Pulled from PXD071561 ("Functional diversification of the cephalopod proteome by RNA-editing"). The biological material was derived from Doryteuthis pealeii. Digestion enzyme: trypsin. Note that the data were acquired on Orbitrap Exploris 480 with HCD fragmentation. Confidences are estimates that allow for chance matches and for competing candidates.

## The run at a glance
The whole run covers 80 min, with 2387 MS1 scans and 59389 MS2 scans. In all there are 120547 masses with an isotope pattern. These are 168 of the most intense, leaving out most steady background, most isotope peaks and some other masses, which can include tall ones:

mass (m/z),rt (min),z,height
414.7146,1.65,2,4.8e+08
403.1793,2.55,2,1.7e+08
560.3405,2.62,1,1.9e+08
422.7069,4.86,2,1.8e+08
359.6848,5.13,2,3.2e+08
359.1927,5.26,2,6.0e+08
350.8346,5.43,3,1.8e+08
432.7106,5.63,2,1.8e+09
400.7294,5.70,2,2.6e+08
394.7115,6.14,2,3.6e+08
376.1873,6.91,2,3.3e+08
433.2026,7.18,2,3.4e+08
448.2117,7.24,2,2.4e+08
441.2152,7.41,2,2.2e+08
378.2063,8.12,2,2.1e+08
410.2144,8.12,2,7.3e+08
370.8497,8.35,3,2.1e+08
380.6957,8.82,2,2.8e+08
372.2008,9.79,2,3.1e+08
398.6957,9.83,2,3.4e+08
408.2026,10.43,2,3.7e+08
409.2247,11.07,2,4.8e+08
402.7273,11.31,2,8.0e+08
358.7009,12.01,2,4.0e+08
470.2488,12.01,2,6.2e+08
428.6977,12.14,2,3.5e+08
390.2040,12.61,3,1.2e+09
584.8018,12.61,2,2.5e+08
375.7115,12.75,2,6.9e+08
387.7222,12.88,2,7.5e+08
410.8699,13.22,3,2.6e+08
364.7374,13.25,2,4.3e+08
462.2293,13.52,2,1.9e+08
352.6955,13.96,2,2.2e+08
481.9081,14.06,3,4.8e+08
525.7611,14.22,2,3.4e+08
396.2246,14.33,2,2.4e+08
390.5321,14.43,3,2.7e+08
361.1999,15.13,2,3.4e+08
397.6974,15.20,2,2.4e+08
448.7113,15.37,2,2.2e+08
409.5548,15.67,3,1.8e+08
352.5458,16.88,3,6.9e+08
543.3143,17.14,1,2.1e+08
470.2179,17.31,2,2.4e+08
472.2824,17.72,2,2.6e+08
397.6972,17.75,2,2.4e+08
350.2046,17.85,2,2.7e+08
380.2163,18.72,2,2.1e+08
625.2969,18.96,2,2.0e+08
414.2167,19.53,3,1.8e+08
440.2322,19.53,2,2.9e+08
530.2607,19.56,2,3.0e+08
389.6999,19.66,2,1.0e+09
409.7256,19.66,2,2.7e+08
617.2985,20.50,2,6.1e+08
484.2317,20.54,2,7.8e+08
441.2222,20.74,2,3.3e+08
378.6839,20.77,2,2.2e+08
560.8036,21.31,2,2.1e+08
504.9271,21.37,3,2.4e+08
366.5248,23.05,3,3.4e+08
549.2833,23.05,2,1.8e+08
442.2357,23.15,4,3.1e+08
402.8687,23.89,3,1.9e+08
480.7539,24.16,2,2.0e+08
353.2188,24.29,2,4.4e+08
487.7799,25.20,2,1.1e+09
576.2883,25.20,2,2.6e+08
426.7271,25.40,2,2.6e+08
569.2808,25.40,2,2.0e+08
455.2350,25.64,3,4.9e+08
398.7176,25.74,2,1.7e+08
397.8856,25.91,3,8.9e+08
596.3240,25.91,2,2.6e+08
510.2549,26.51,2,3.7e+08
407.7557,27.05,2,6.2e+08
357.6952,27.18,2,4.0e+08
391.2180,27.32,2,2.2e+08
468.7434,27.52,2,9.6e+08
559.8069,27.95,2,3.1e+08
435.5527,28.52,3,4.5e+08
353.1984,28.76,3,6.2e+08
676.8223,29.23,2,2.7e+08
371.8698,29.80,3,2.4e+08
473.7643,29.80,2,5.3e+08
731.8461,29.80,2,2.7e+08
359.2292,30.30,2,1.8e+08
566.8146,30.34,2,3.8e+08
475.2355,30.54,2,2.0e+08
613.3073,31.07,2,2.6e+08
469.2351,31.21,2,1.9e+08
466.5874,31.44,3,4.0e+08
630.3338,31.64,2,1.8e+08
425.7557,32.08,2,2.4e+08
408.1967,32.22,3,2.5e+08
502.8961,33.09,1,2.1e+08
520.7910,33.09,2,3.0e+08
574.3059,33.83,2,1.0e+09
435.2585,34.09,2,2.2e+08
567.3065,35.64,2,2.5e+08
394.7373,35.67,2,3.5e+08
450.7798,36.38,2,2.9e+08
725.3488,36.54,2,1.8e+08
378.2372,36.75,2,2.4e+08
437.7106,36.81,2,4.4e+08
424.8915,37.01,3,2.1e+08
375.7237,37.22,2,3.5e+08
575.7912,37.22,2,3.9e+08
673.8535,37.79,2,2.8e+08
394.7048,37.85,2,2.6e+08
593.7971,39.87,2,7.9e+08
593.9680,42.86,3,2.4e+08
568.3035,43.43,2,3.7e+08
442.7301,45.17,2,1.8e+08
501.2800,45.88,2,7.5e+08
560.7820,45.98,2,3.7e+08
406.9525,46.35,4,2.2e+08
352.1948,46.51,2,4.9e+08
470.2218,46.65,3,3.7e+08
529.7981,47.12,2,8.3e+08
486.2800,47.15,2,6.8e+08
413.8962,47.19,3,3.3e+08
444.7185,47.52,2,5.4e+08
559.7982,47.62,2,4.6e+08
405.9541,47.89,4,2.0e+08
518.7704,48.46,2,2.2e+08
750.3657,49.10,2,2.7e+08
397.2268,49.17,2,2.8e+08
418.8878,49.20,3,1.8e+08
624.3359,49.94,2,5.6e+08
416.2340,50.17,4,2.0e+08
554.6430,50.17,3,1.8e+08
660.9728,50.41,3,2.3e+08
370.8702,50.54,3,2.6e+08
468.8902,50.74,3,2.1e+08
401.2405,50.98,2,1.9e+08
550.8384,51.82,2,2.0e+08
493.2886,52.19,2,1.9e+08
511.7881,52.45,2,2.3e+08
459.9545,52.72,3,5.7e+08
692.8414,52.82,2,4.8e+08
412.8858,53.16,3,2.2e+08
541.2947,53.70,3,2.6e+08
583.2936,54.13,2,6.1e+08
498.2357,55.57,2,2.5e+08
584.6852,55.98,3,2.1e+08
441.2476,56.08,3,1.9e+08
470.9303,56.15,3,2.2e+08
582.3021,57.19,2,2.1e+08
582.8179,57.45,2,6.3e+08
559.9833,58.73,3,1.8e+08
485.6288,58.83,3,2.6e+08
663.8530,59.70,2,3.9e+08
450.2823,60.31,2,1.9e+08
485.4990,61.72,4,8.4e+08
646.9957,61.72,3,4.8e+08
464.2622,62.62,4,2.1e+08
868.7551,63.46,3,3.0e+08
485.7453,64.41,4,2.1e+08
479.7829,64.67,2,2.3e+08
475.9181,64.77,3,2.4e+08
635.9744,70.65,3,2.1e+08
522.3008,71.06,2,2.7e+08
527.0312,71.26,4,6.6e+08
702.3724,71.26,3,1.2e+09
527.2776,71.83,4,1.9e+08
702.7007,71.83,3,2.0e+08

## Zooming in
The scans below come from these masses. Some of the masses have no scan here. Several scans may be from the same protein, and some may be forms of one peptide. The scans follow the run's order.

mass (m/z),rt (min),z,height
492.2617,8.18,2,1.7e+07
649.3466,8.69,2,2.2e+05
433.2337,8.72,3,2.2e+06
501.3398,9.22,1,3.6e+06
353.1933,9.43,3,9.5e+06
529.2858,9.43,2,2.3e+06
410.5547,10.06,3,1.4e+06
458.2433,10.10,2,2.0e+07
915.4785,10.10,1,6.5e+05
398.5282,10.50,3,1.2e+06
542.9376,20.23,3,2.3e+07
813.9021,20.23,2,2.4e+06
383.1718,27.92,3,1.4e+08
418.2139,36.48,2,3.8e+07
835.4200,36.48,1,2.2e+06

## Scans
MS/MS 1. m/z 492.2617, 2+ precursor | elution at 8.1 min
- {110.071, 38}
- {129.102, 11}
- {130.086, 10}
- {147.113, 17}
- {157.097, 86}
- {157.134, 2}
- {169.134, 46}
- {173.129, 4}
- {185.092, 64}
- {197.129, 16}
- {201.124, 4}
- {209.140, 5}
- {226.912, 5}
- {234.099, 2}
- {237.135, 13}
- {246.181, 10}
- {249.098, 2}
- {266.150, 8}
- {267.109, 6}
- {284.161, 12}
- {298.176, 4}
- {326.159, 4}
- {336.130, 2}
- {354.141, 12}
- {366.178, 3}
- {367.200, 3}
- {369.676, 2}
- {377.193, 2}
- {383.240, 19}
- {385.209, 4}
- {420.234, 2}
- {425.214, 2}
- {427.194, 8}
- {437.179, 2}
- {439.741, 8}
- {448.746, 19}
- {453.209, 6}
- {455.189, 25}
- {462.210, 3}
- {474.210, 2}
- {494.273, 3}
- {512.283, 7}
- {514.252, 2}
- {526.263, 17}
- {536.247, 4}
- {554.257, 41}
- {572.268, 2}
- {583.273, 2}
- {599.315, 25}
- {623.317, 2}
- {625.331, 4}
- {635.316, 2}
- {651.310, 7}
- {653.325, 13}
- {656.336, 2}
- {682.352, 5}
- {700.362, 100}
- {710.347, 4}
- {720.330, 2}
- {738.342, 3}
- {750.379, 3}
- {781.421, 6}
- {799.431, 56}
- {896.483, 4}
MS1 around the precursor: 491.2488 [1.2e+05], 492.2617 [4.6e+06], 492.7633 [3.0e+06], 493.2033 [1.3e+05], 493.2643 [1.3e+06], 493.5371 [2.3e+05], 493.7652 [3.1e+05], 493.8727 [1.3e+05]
Proposed peptides: {"SPVTSEHVK": "very strong"}
Protein: Neurofilament protein (NF220, Q25388, Doryteuthis pealeii)
Peak identities:
y6	700.362
a2	157.097
b2	185.092
y7	799.431
int PV-CO	169.134
imm(H)	110.071
y5	599.315
int TSEH	455.189
y3	383.240
y8++	448.746
y1	147.113
int PV	197.129
int HV	237.135
b3	284.161
int SEH	354.141
y1-H2O	129.102
y1-NH3	130.086
y2	246.181
b3-H2O	266.150
y8-H2O++	439.741
y4	512.283
int PVTSEH	651.310
int SEHV	453.209
y7-H2O	781.421
int EH	267.109
int HV-CO	209.140
y6-H2O	682.352
a7	710.347
y8	896.483
int PVT	298.176
int VT-CO	173.129
int VT	201.124
b4	385.209
b7	738.342
b4-H2O	367.200
int EHV	366.178
y4-H2O	494.273
b7-H2O	720.330
int SEH-H2O	336.130
b6-H2O	583.273
int EH-H2O	249.098
int PVTSE	514.252
b7++	369.676

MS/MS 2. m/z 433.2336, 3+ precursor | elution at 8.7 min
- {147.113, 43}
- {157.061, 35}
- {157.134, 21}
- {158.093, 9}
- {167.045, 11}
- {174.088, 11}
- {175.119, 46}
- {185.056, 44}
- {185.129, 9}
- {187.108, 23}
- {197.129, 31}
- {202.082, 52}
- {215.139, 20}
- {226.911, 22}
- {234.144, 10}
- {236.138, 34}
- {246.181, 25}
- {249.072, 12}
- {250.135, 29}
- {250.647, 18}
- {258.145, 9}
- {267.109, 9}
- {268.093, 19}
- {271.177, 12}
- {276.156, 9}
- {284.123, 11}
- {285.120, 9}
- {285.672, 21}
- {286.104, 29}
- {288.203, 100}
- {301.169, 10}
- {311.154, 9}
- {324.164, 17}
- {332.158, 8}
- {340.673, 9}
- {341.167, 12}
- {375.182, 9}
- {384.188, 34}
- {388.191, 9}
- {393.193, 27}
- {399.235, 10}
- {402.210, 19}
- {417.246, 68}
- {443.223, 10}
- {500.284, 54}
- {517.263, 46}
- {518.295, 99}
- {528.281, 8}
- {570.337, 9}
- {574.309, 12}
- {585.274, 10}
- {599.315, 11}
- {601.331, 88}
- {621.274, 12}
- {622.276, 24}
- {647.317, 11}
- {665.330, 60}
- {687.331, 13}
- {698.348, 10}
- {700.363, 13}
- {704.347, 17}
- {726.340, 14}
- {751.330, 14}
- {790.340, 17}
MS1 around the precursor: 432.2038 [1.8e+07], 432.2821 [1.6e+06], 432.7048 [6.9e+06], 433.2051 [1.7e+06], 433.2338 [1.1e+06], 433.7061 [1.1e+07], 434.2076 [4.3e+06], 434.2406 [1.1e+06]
Against scan 1, the neutral mass is about 314.17 Da heavier. The peaks in common include that scan's y1, y2, y5 and y6.
Proposed peptides: {"SARSPVTSEHVK": "strong"}
Protein: Neurofilament protein (NF220, Q25388, Doryteuthis pealeii)
Peak identities:
y1	147.113
b5++	250.135
y2	246.181
b4	402.210
y6	700.363
y5	599.315
b3++	158.093

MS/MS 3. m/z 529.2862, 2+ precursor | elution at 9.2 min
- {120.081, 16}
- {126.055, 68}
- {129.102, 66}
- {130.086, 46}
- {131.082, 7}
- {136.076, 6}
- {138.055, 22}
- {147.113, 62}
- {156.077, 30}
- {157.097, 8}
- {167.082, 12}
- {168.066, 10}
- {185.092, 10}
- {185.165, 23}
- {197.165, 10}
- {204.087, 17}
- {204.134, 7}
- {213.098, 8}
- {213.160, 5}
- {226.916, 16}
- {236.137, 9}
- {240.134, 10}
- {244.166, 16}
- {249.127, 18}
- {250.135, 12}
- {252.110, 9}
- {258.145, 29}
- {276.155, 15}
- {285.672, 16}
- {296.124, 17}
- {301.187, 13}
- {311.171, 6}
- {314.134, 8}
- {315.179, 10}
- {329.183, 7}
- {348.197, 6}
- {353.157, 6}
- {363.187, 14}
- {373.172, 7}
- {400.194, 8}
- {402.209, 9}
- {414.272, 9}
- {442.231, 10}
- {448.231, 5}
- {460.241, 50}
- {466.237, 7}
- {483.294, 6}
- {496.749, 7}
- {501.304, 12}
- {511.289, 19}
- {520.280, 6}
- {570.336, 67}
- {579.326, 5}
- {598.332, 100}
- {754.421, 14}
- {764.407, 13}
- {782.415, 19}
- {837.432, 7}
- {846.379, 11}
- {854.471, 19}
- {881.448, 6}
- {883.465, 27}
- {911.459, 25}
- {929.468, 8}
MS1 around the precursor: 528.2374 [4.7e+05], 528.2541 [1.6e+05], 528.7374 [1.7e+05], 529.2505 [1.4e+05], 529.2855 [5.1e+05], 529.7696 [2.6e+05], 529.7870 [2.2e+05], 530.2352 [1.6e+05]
Proposed peptides: {"SARSPVPSEK": "very strong"}
Protein: Neurofilament protein (NF220, Q25388, Doryteuthis pealeii)
Peak identities:
b6	598.332
a6	570.336
y1-H2O	129.102
y1	147.113
y4	460.241
y1-NH3	130.086
y2-H2O	258.145
a9	883.465
b9	911.459
b8	782.415
int PSE-H2O	296.124
y2	276.155
y3	363.187
a8	754.421
b8-H2O	764.407
b5++	250.135
b3	315.179
y4-H2O	442.231
b4	402.209
int PSE	314.134
a2	131.082
b7++	348.197
precursor-H2O++	520.280

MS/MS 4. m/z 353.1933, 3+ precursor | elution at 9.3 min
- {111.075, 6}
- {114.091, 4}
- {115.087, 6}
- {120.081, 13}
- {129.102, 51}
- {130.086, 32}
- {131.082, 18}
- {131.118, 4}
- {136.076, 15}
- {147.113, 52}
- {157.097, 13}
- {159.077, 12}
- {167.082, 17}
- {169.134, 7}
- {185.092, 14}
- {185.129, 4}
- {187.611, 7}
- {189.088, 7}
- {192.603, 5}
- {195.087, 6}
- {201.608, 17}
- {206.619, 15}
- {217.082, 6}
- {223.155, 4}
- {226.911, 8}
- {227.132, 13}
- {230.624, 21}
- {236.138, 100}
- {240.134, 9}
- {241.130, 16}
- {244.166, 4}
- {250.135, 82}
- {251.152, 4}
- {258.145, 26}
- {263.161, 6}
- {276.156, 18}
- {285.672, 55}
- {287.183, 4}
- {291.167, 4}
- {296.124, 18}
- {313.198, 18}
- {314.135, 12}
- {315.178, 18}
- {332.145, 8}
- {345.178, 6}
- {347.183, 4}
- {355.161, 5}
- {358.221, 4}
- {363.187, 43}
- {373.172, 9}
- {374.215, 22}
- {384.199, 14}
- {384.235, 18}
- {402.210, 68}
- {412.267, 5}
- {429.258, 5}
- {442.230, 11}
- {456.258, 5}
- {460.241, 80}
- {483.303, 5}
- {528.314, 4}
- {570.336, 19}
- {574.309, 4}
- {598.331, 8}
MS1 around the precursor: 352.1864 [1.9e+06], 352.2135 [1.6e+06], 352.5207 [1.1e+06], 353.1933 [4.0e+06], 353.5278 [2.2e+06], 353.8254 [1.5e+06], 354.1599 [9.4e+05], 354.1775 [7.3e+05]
Same neutral mass as scan 3, in a different charge state and at about the same time. Recurring here: scan 3's b3, b4, b5++, b6, y1, y2, y3 and y4.
Proposed peptides: {"SARSPVPSEK": "very strong"}
Protein: Neurofilament protein (NF220, Q25388, Doryteuthis pealeii)
Peak identities:
b5++	250.135
y4	460.241
b4	402.210
y1	147.113
y1-H2O	129.102
y3	363.187
y1-NH3	130.086
y2-H2O	258.145
a4	374.215
y4++	230.624
a6	570.336
a2	131.082
y2	276.156
int PSE-H2O	296.124
b3	315.178
b4++	201.608
int SP-H2O	167.082
b5-H2O++	241.130
int SP	185.092
b4-H2O	384.199
int SP-CO	157.097
b2	159.077
int PSE	314.135
y4-H2O	442.230
b6	598.331
int SE-CO	189.088
int SE	217.082
y3-H2O	345.178
b4-H2O++	192.603
a3	287.183

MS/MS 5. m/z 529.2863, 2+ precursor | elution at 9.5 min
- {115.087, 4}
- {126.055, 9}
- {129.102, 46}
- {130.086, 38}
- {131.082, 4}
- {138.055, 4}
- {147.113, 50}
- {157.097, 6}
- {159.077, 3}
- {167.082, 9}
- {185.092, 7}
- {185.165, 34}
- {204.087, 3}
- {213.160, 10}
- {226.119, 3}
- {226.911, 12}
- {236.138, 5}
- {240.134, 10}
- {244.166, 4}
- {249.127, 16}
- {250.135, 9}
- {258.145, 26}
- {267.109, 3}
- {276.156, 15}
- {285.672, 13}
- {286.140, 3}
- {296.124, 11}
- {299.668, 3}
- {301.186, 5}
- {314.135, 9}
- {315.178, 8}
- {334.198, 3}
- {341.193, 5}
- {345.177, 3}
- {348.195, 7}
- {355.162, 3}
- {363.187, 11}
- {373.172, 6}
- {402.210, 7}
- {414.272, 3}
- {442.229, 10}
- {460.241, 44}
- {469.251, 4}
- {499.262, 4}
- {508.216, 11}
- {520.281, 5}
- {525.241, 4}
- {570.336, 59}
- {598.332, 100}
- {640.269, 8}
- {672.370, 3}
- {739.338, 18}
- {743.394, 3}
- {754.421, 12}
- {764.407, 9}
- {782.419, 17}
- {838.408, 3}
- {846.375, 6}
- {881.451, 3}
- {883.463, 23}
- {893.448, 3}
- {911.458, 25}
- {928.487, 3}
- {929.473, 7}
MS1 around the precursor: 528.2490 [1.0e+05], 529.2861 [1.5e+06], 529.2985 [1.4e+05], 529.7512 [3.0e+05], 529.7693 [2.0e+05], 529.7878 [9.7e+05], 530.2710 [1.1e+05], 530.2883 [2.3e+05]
The same neutral mass as scan 4, in a different charge state and at about the same time. The peaks in common include scan 4's b3, b4, b5++, b6, y1, y2, y3 and y4.
Proposed peptides: {"SARSPVPSEK": "very strong"}
Protein: Neurofilament protein (NF220, Q25388, Doryteuthis pealeii)
Peak identities:
b6	598.332
a6	570.336
y1	147.113
y1-H2O	129.102
y4	460.241
y1-NH3	130.086
y2-H2O	258.145
b9	911.458
a9	883.463
b8	782.419
y2	276.156
a8	754.421
y3	363.187
int PSE-H2O	296.124
y4-H2O	442.229
b5++	250.135
b8-H2O	764.407
int SP-H2O	167.082
int PSE	314.135
b3	315.178
int SP	185.092
b7++	348.195
b4	402.210
int SP-CO	157.097
precursor-H2O++	520.281
int RSP	341.193
a2	131.082
b5	499.262
y3-H2O	345.177
b6++	299.668
b2	159.077
y7	743.394
b9-H2O	893.448

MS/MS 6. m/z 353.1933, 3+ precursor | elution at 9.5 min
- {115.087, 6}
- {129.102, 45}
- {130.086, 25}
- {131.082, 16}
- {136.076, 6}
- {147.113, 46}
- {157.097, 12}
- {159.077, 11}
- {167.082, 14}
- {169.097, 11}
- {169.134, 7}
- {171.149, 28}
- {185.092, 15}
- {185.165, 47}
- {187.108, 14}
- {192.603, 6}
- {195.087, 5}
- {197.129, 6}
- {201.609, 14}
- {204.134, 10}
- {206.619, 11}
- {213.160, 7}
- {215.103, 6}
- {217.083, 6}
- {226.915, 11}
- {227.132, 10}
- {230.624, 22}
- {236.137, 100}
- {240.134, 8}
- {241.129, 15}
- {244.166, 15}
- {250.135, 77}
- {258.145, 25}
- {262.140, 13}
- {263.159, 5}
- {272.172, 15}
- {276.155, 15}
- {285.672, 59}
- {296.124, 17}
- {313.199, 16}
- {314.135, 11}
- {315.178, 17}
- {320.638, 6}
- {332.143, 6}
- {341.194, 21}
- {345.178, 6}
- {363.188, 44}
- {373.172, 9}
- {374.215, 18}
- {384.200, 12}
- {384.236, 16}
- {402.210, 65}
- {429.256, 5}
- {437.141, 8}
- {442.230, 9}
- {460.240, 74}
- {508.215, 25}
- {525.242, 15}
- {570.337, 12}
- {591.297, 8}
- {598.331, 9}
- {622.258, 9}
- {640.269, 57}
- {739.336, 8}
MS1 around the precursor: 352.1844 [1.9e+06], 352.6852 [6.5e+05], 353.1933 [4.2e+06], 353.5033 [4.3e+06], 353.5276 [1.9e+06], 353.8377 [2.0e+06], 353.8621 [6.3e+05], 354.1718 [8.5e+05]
The same precursor as scan 4 and at about the same time. Shared peaks include scan 4's b4++, b5++, b6, y1, y2, y3, y4 and y4++.
Proposed peptides: {"SARSPVPSEK": "very strong"}
Protein: Neurofilament protein (NF220, Q25388, Doryteuthis pealeii)
Peak identities:
b5++	250.135
y4	460.240
b4	402.210
y1	147.113
y1-H2O	129.102
y3	363.188
y1-NH3	130.086
y2-H2O	258.145
y4++	230.624
int RSP	341.194
a4	374.215
b3	315.178
int PSE-H2O	296.124
a2	131.082
y2	276.155
b5-H2O++	241.129
b4++	201.609
b4-H2O	384.200
a6	570.337
b2	159.077
int PSE	314.135
b6	598.331
y4-H2O	442.230
y3-H2O	345.178
b4-H2O++	192.603

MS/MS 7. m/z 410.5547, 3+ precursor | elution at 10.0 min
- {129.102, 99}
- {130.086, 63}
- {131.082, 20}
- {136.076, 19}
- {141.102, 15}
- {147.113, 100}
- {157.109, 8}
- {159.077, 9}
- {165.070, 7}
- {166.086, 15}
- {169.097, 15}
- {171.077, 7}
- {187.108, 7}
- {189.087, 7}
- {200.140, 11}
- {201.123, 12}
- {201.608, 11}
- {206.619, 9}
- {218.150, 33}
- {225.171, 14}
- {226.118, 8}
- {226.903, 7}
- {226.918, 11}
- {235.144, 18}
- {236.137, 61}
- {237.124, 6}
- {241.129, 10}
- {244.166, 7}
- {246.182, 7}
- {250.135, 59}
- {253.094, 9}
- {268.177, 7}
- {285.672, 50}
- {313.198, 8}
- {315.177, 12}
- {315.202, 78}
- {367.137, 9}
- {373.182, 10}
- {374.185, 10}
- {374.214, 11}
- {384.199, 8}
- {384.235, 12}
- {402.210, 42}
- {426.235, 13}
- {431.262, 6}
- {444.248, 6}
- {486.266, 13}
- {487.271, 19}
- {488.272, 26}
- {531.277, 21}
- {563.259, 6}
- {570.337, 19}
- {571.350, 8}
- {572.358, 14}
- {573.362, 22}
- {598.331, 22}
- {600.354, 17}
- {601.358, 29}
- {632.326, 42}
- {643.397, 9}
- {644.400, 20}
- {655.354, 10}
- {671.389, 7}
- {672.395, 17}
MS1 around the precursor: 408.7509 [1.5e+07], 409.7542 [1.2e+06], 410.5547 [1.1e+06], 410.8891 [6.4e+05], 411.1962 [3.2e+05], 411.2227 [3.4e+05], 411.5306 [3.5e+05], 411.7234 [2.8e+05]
Proposed peptides: {"SARSPVTSEPAK": "very strong"}
Protein: Neurofilament protein (NF220, Q25388, Doryteuthis pealeii)
Peak identities:
y1	147.113
y1-H2O	129.102
y3	315.202
y1-NH3	130.086
b5++	250.135
y6	632.326
b4	402.210
y2	218.150
b6	598.331
y5	531.277
a2	131.082
a6	570.337
int PA-CO	141.102
int PA	169.097
y4-H2O	426.235
b3	315.177
y2-NH3	201.123
a4	374.214
b4++	201.608
y2-H2O	200.140
b5-H2O++	241.129
b2	159.077
b4-H2O	384.199
int TS	189.087
int TS-H2O	171.077
y4	444.248

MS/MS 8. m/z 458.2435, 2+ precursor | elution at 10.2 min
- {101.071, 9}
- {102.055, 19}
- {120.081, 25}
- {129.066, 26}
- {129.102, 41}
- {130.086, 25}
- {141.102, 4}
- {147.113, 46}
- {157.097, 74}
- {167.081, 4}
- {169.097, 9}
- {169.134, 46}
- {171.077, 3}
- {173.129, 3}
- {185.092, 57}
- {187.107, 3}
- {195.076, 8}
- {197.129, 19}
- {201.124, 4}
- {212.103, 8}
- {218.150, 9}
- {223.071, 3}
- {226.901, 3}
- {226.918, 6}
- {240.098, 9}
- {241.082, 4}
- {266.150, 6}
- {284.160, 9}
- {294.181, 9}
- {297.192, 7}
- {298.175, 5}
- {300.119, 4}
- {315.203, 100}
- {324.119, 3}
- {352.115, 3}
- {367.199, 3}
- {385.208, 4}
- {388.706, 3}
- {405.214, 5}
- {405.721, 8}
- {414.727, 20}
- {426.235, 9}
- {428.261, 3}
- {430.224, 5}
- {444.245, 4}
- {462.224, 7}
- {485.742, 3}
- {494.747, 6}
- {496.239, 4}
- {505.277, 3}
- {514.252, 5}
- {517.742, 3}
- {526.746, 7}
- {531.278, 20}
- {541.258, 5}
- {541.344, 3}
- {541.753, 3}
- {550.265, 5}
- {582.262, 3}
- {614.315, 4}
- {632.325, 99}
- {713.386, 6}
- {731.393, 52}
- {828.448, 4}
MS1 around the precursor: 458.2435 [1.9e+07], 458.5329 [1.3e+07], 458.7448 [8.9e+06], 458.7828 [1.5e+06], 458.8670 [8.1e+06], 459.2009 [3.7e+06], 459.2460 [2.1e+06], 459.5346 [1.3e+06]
Against scan 7, this peptide measures about 314.17 Da lighter. Recurring here: scan 7's y1, y2, y3, y4, y5 and y6. Moved by the same mass: scan 7's b6 to 284.160 (b3 here).
Proposed peptides: {"SPVTSEPAK": "very strong"}
Protein: Neurofilament protein (NF220, Q25388, Doryteuthis pealeii)
Peak identities:
y3	315.203
y6	632.325
a2	157.097
b2	185.092
y7	731.393
int PV-CO	169.134
y1	147.113
y1-H2O	129.102
y1-NH3	130.086
y5	531.278
y8++	414.727
int PV	197.129
imm(E)	102.055
y4-H2O	426.235
int PA	169.097
y2	218.150
b3	284.160
y8-H2O++	405.721
y3-H2O	297.192
b3-H2O	266.150
y7-H2O	713.386
y5-NH3	514.252
y3-NH3	298.175
b2-H2O	167.081
y4	444.245
int PA-CO	141.102
y6-H2O	614.315
y2-NH3	201.124
b4	385.208
y8	828.448
b4-H2O	367.199

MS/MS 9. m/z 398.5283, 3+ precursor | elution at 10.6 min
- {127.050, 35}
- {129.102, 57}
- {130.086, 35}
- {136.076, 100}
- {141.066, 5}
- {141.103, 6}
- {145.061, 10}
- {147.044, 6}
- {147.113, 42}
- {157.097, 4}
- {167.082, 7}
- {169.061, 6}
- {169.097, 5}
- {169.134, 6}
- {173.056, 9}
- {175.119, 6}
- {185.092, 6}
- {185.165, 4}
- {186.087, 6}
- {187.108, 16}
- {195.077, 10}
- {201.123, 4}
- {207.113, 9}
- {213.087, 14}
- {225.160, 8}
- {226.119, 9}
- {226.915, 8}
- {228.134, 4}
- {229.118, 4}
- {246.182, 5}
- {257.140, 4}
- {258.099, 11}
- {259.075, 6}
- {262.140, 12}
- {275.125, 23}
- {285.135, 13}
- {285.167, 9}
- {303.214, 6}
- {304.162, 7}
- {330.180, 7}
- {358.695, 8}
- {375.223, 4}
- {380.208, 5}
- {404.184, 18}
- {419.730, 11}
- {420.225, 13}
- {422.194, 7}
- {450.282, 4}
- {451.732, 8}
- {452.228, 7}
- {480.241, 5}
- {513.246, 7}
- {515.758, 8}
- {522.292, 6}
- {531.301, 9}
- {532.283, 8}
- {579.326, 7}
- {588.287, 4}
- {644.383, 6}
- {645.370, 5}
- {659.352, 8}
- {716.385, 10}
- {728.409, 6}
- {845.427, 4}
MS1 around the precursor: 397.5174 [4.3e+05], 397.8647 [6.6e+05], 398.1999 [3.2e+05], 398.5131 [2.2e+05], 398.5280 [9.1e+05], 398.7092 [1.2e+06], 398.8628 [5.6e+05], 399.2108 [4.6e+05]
Proposed peptides: {"YANEHERFK": "very strong"}
Protein: Amyloid-beta precursor-like protein (Q06BR2, Doryteuthis pealeii)
Peak identities:
imm(Y)	136.076
y1-H2O	129.102
y1	147.113
y1-NH3	130.086
y5	716.385
a2	207.113
y5++	358.695
y8++	515.758
y4	579.326
y7++	480.241
y6	845.427
y3	450.282

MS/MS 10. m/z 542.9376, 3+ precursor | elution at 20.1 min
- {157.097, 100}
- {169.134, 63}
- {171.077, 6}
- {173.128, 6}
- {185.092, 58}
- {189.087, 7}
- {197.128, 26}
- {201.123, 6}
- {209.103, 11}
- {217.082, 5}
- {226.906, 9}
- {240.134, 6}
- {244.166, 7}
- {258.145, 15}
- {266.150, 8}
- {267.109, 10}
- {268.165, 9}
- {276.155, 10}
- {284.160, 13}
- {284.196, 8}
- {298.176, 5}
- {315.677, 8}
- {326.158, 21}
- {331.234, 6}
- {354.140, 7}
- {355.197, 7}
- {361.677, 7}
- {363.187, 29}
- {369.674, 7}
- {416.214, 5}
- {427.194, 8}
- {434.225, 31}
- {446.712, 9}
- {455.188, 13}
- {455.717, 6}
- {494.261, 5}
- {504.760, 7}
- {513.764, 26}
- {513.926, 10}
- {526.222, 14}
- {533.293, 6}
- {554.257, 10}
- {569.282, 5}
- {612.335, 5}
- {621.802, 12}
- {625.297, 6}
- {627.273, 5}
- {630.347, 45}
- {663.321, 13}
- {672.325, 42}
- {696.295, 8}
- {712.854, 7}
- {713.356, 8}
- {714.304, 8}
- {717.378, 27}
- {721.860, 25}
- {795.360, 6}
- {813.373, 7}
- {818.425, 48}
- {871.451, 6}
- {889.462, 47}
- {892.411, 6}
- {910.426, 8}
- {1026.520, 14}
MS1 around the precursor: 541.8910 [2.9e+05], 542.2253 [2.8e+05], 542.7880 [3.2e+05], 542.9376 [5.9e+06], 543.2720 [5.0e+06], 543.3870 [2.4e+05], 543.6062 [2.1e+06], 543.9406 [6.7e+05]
Proposed peptides: {"SPVTSEHATSPVASEK": "very strong"}
Protein: Neurofilament protein (NF220, Q25388, Doryteuthis pealeii)
Peak identities:
a2	157.097
int PV-CO	169.134
b2	185.092
y8	818.425
y9	889.462
y6	630.347
y13++	672.325
y4	434.225
y3	363.187
y7	717.378
int PV	197.128
y10++	513.764
y14++	721.860
y2-H2O	258.145
y10	1026.520
int TSEH	455.188
b3	284.160
y13-H2O++	663.321
y12++	621.802
y4-NH3++	209.103
y2	276.155
y15+++	513.926
int EH	267.109
b9-H2O++	446.712
int PVA	268.165
b9	910.426
b3-H2O	266.150
y6++	315.677
y14-H2O++ isotope	713.356
int TS	189.087
int SPVA	355.197
y14-H2O++	712.854
int SEH	354.140
y10-H2O++	504.760
b7++	369.674
b9-H2O	892.411
y5	533.293
y9-H2O	871.451
b9++	455.717
int VT-CO	173.128
int TS-H2O	171.077
int VT	201.123
y4-H2O	416.214
int PVT	298.176
y6-H2O	612.335
int SE	217.082
y11-H2O++	569.282

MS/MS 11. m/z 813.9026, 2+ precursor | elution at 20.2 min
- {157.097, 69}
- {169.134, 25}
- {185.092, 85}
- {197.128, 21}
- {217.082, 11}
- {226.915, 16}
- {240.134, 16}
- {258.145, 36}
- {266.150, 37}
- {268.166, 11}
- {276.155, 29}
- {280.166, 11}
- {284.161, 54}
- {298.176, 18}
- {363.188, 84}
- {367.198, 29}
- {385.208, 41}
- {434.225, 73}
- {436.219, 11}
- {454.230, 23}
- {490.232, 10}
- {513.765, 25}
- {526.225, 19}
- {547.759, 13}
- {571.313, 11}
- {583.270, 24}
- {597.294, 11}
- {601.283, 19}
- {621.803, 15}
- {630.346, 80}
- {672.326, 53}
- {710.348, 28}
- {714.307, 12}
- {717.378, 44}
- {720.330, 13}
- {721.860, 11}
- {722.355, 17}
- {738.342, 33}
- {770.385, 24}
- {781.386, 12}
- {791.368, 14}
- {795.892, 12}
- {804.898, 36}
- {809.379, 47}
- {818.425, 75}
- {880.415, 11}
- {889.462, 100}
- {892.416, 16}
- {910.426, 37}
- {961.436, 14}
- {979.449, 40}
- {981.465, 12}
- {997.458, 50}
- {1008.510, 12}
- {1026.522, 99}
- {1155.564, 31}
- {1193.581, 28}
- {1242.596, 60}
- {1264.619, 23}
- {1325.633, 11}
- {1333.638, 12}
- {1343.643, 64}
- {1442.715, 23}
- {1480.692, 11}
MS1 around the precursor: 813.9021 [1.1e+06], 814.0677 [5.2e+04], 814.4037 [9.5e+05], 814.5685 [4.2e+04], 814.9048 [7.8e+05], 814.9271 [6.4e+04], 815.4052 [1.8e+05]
The same neutral mass as scan 10, in a different charge state and at about the same time. The peaks in common include that scan's y7, y8, y9, y10, y10++, y12++, y13++ and y14++.
Proposed peptides: {"SPVTSEHATSPVASEK": "very strong"}
Protein: Neurofilament protein (NF220, Q25388, Doryteuthis pealeii)
Peak identities:
y9	889.462
y10	1026.522
b2	185.092
y3	363.188
y6	630.346
y8	818.425
y4	434.225
a2	157.097
y13	1343.643
y12	1242.596
b3	284.161
y13++	672.326
b10	997.458
b8	809.379
y7	717.378
b4	385.208
b10-H2O	979.449
b9	910.426
b3-H2O	266.150
precursor-H2O++	804.898
y2-H2O	258.145
b7	738.342
y11	1155.564
y2	276.155
b4-H2O	367.198
b12	1193.581
a7	710.348
int PV-CO	169.134
y10++	513.765
y15++	770.385
b6-H2O	583.270
y14	1442.715
b13	1264.619
b5-H2O	454.230
int PV	197.128
b6	601.283
int PVT	298.176
y14++ isotope	722.355
b9-H2O	892.416
y12++	621.803
b8-H2O	791.368
b11++	547.759
b7-H2O	720.330
y10-H2O	1008.510
b14-H2O	1333.638
a8	781.386
int PVA	268.166
b12++	597.294
y14++	721.860
y13-H2O	1325.633
b15	1480.692
int PVT-H2O	280.166
int SE	217.082
b10-H2O++	490.232

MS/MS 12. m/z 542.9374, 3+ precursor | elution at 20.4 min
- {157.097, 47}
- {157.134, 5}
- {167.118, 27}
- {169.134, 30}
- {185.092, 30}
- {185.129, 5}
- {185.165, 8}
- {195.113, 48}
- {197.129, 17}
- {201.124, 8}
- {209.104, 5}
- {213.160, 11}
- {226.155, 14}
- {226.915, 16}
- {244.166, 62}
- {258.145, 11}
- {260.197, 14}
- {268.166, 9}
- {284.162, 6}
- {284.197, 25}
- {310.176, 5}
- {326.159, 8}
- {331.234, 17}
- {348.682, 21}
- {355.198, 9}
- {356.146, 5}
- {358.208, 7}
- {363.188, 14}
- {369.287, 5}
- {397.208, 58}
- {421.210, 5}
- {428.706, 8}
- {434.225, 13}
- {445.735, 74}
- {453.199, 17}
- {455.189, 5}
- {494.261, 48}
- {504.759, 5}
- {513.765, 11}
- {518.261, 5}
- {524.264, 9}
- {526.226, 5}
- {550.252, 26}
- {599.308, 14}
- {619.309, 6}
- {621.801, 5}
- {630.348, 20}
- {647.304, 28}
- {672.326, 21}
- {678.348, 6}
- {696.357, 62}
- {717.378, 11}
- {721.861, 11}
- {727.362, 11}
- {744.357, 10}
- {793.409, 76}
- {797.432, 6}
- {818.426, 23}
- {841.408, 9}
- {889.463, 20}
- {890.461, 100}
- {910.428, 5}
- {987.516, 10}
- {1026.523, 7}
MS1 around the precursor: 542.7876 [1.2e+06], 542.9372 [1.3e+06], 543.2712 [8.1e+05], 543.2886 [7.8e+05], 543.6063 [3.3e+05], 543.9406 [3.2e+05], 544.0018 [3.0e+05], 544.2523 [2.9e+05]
Same neutral mass as scan 11, in a different charge state and at about the same time. Shared peaks include that scan's y7, y8, y9, y10, y10++, y12++, y13++ and y14++.
Proposed peptides: {"SPVTSEHATSPVASEK": "very strong"}
Protein: Neurofilament protein (NF220, Q25388, Doryteuthis pealeii)
Peak identities:
a2	157.097
b2	185.092
y8	818.426
y13++	672.326
y6	630.348
y9	889.463
y3	363.188
y4	434.225
y7	717.378
y14++	721.861
y2-H2O	258.145
y10++	513.765
int SPVA	355.198
int PVA	268.166
y10	1026.523
b3	284.162
int TSEH	455.189
y12++	621.801
b9	910.428
y4-NH3++	209.104
y10-H2O++	504.759

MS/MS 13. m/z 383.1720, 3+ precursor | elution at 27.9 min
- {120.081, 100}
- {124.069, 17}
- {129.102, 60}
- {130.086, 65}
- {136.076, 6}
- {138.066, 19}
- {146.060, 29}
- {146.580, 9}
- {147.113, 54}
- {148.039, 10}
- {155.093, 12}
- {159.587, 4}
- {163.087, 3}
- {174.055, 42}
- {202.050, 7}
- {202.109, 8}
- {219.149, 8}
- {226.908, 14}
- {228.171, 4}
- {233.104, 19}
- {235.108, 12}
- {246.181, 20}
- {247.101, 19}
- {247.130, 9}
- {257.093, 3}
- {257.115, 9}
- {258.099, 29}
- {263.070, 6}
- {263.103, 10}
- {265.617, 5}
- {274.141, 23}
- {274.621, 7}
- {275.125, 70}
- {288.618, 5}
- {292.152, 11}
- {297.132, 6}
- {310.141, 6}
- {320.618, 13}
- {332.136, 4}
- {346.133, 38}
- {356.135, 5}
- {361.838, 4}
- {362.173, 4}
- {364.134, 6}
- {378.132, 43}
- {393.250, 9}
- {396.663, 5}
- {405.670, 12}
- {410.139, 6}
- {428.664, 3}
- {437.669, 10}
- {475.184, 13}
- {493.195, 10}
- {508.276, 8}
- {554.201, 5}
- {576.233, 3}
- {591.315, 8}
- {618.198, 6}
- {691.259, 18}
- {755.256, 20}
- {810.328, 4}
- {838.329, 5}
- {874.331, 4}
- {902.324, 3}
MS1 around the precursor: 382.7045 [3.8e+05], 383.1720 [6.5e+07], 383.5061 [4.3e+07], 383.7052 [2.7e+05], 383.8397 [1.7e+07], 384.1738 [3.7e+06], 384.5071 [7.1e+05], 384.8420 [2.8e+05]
Proposed peptides: no confident match

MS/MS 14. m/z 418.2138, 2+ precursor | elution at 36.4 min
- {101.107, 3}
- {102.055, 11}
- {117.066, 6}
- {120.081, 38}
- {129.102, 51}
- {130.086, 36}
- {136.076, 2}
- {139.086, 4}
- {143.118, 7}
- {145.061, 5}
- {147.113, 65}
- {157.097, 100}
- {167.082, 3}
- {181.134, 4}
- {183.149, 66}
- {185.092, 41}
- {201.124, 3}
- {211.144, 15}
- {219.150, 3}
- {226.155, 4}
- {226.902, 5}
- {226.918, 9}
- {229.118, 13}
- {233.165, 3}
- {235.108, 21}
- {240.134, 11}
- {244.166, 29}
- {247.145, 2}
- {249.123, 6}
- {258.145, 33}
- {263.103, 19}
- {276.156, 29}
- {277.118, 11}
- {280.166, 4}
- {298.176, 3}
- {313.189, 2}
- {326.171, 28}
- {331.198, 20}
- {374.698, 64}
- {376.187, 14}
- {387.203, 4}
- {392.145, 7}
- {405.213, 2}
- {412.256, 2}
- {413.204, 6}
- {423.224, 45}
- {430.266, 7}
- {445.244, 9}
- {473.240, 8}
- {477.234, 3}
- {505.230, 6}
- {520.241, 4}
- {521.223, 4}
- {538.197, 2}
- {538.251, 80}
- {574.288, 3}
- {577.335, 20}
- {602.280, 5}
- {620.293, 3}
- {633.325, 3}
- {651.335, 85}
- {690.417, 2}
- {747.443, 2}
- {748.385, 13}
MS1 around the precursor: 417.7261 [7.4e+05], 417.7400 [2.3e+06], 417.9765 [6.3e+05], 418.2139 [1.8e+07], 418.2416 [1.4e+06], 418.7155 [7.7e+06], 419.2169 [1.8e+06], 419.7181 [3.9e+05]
Proposed peptides: {"SPIDFEK": "very strong"}
Protein: Neurofilament protein (NF220, Q25388, Doryteuthis pealeii)
Peak identities:
a2	157.097
y5	651.335
y4	538.251
int PI-CO	183.149
y1	147.113
y6++	374.698
y1-H2O	129.102
y3	423.224
b2	185.092
imm(F)	120.081
y1-NH3	130.086
y2-H2O	258.145
y2	276.156
y5++	326.171
int DF-CO	235.108
int DF	263.103
int PI	211.144
int IDF	376.187
int ID	229.118
y6	748.385
imm(E)	102.055
int FE	277.118
int PIDF	473.240
int DFE	392.145
int FE-CO	249.123
b4	413.204
int IDFE	505.230
int PIDFE	602.280
y4-NH3	521.223
b3-H2O	280.166
y4-H2O	520.241
imm(K)	101.107
y5-H2O	633.325
b3	298.176
int ID-CO	201.124
b2-H2O	167.082
y3-H2O	405.213

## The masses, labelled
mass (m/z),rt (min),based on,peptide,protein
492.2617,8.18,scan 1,SPVTSEHVK,NF220
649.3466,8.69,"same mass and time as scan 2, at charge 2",SARSPVTSEHVK,NF220
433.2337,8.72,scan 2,SARSPVTSEHVK,NF220
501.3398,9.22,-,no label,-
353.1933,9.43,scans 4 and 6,SARSPVPSEK,NF220
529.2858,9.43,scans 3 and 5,SARSPVPSEK,NF220
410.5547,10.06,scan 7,SARSPVTSEPAK,NF220
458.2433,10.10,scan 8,SPVTSEPAK,NF220
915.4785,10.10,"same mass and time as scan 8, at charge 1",SPVTSEPAK,NF220
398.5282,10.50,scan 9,YANEHERFK,Amyloid-beta precursor-like protein (Q06BR2)
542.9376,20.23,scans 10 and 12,SPVTSEHATSPVASEK,NF220
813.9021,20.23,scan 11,SPVTSEHATSPVASEK,NF220
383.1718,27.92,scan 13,no label,-
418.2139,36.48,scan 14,SPIDFEK,NF220
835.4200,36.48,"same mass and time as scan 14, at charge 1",SPIDFEK,NF220

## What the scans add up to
- Scans 1, 2, 3, 4, 5, 6, 7, 8, 10, 11, 12 and 14: 7 peptides of Neurofilament protein (NF220, Q25388, Doryteuthis pealeii). These scans cover residues 897-903, 933-942, 948-959, 1041-1052 and 1116-1131 of its 1200 residues.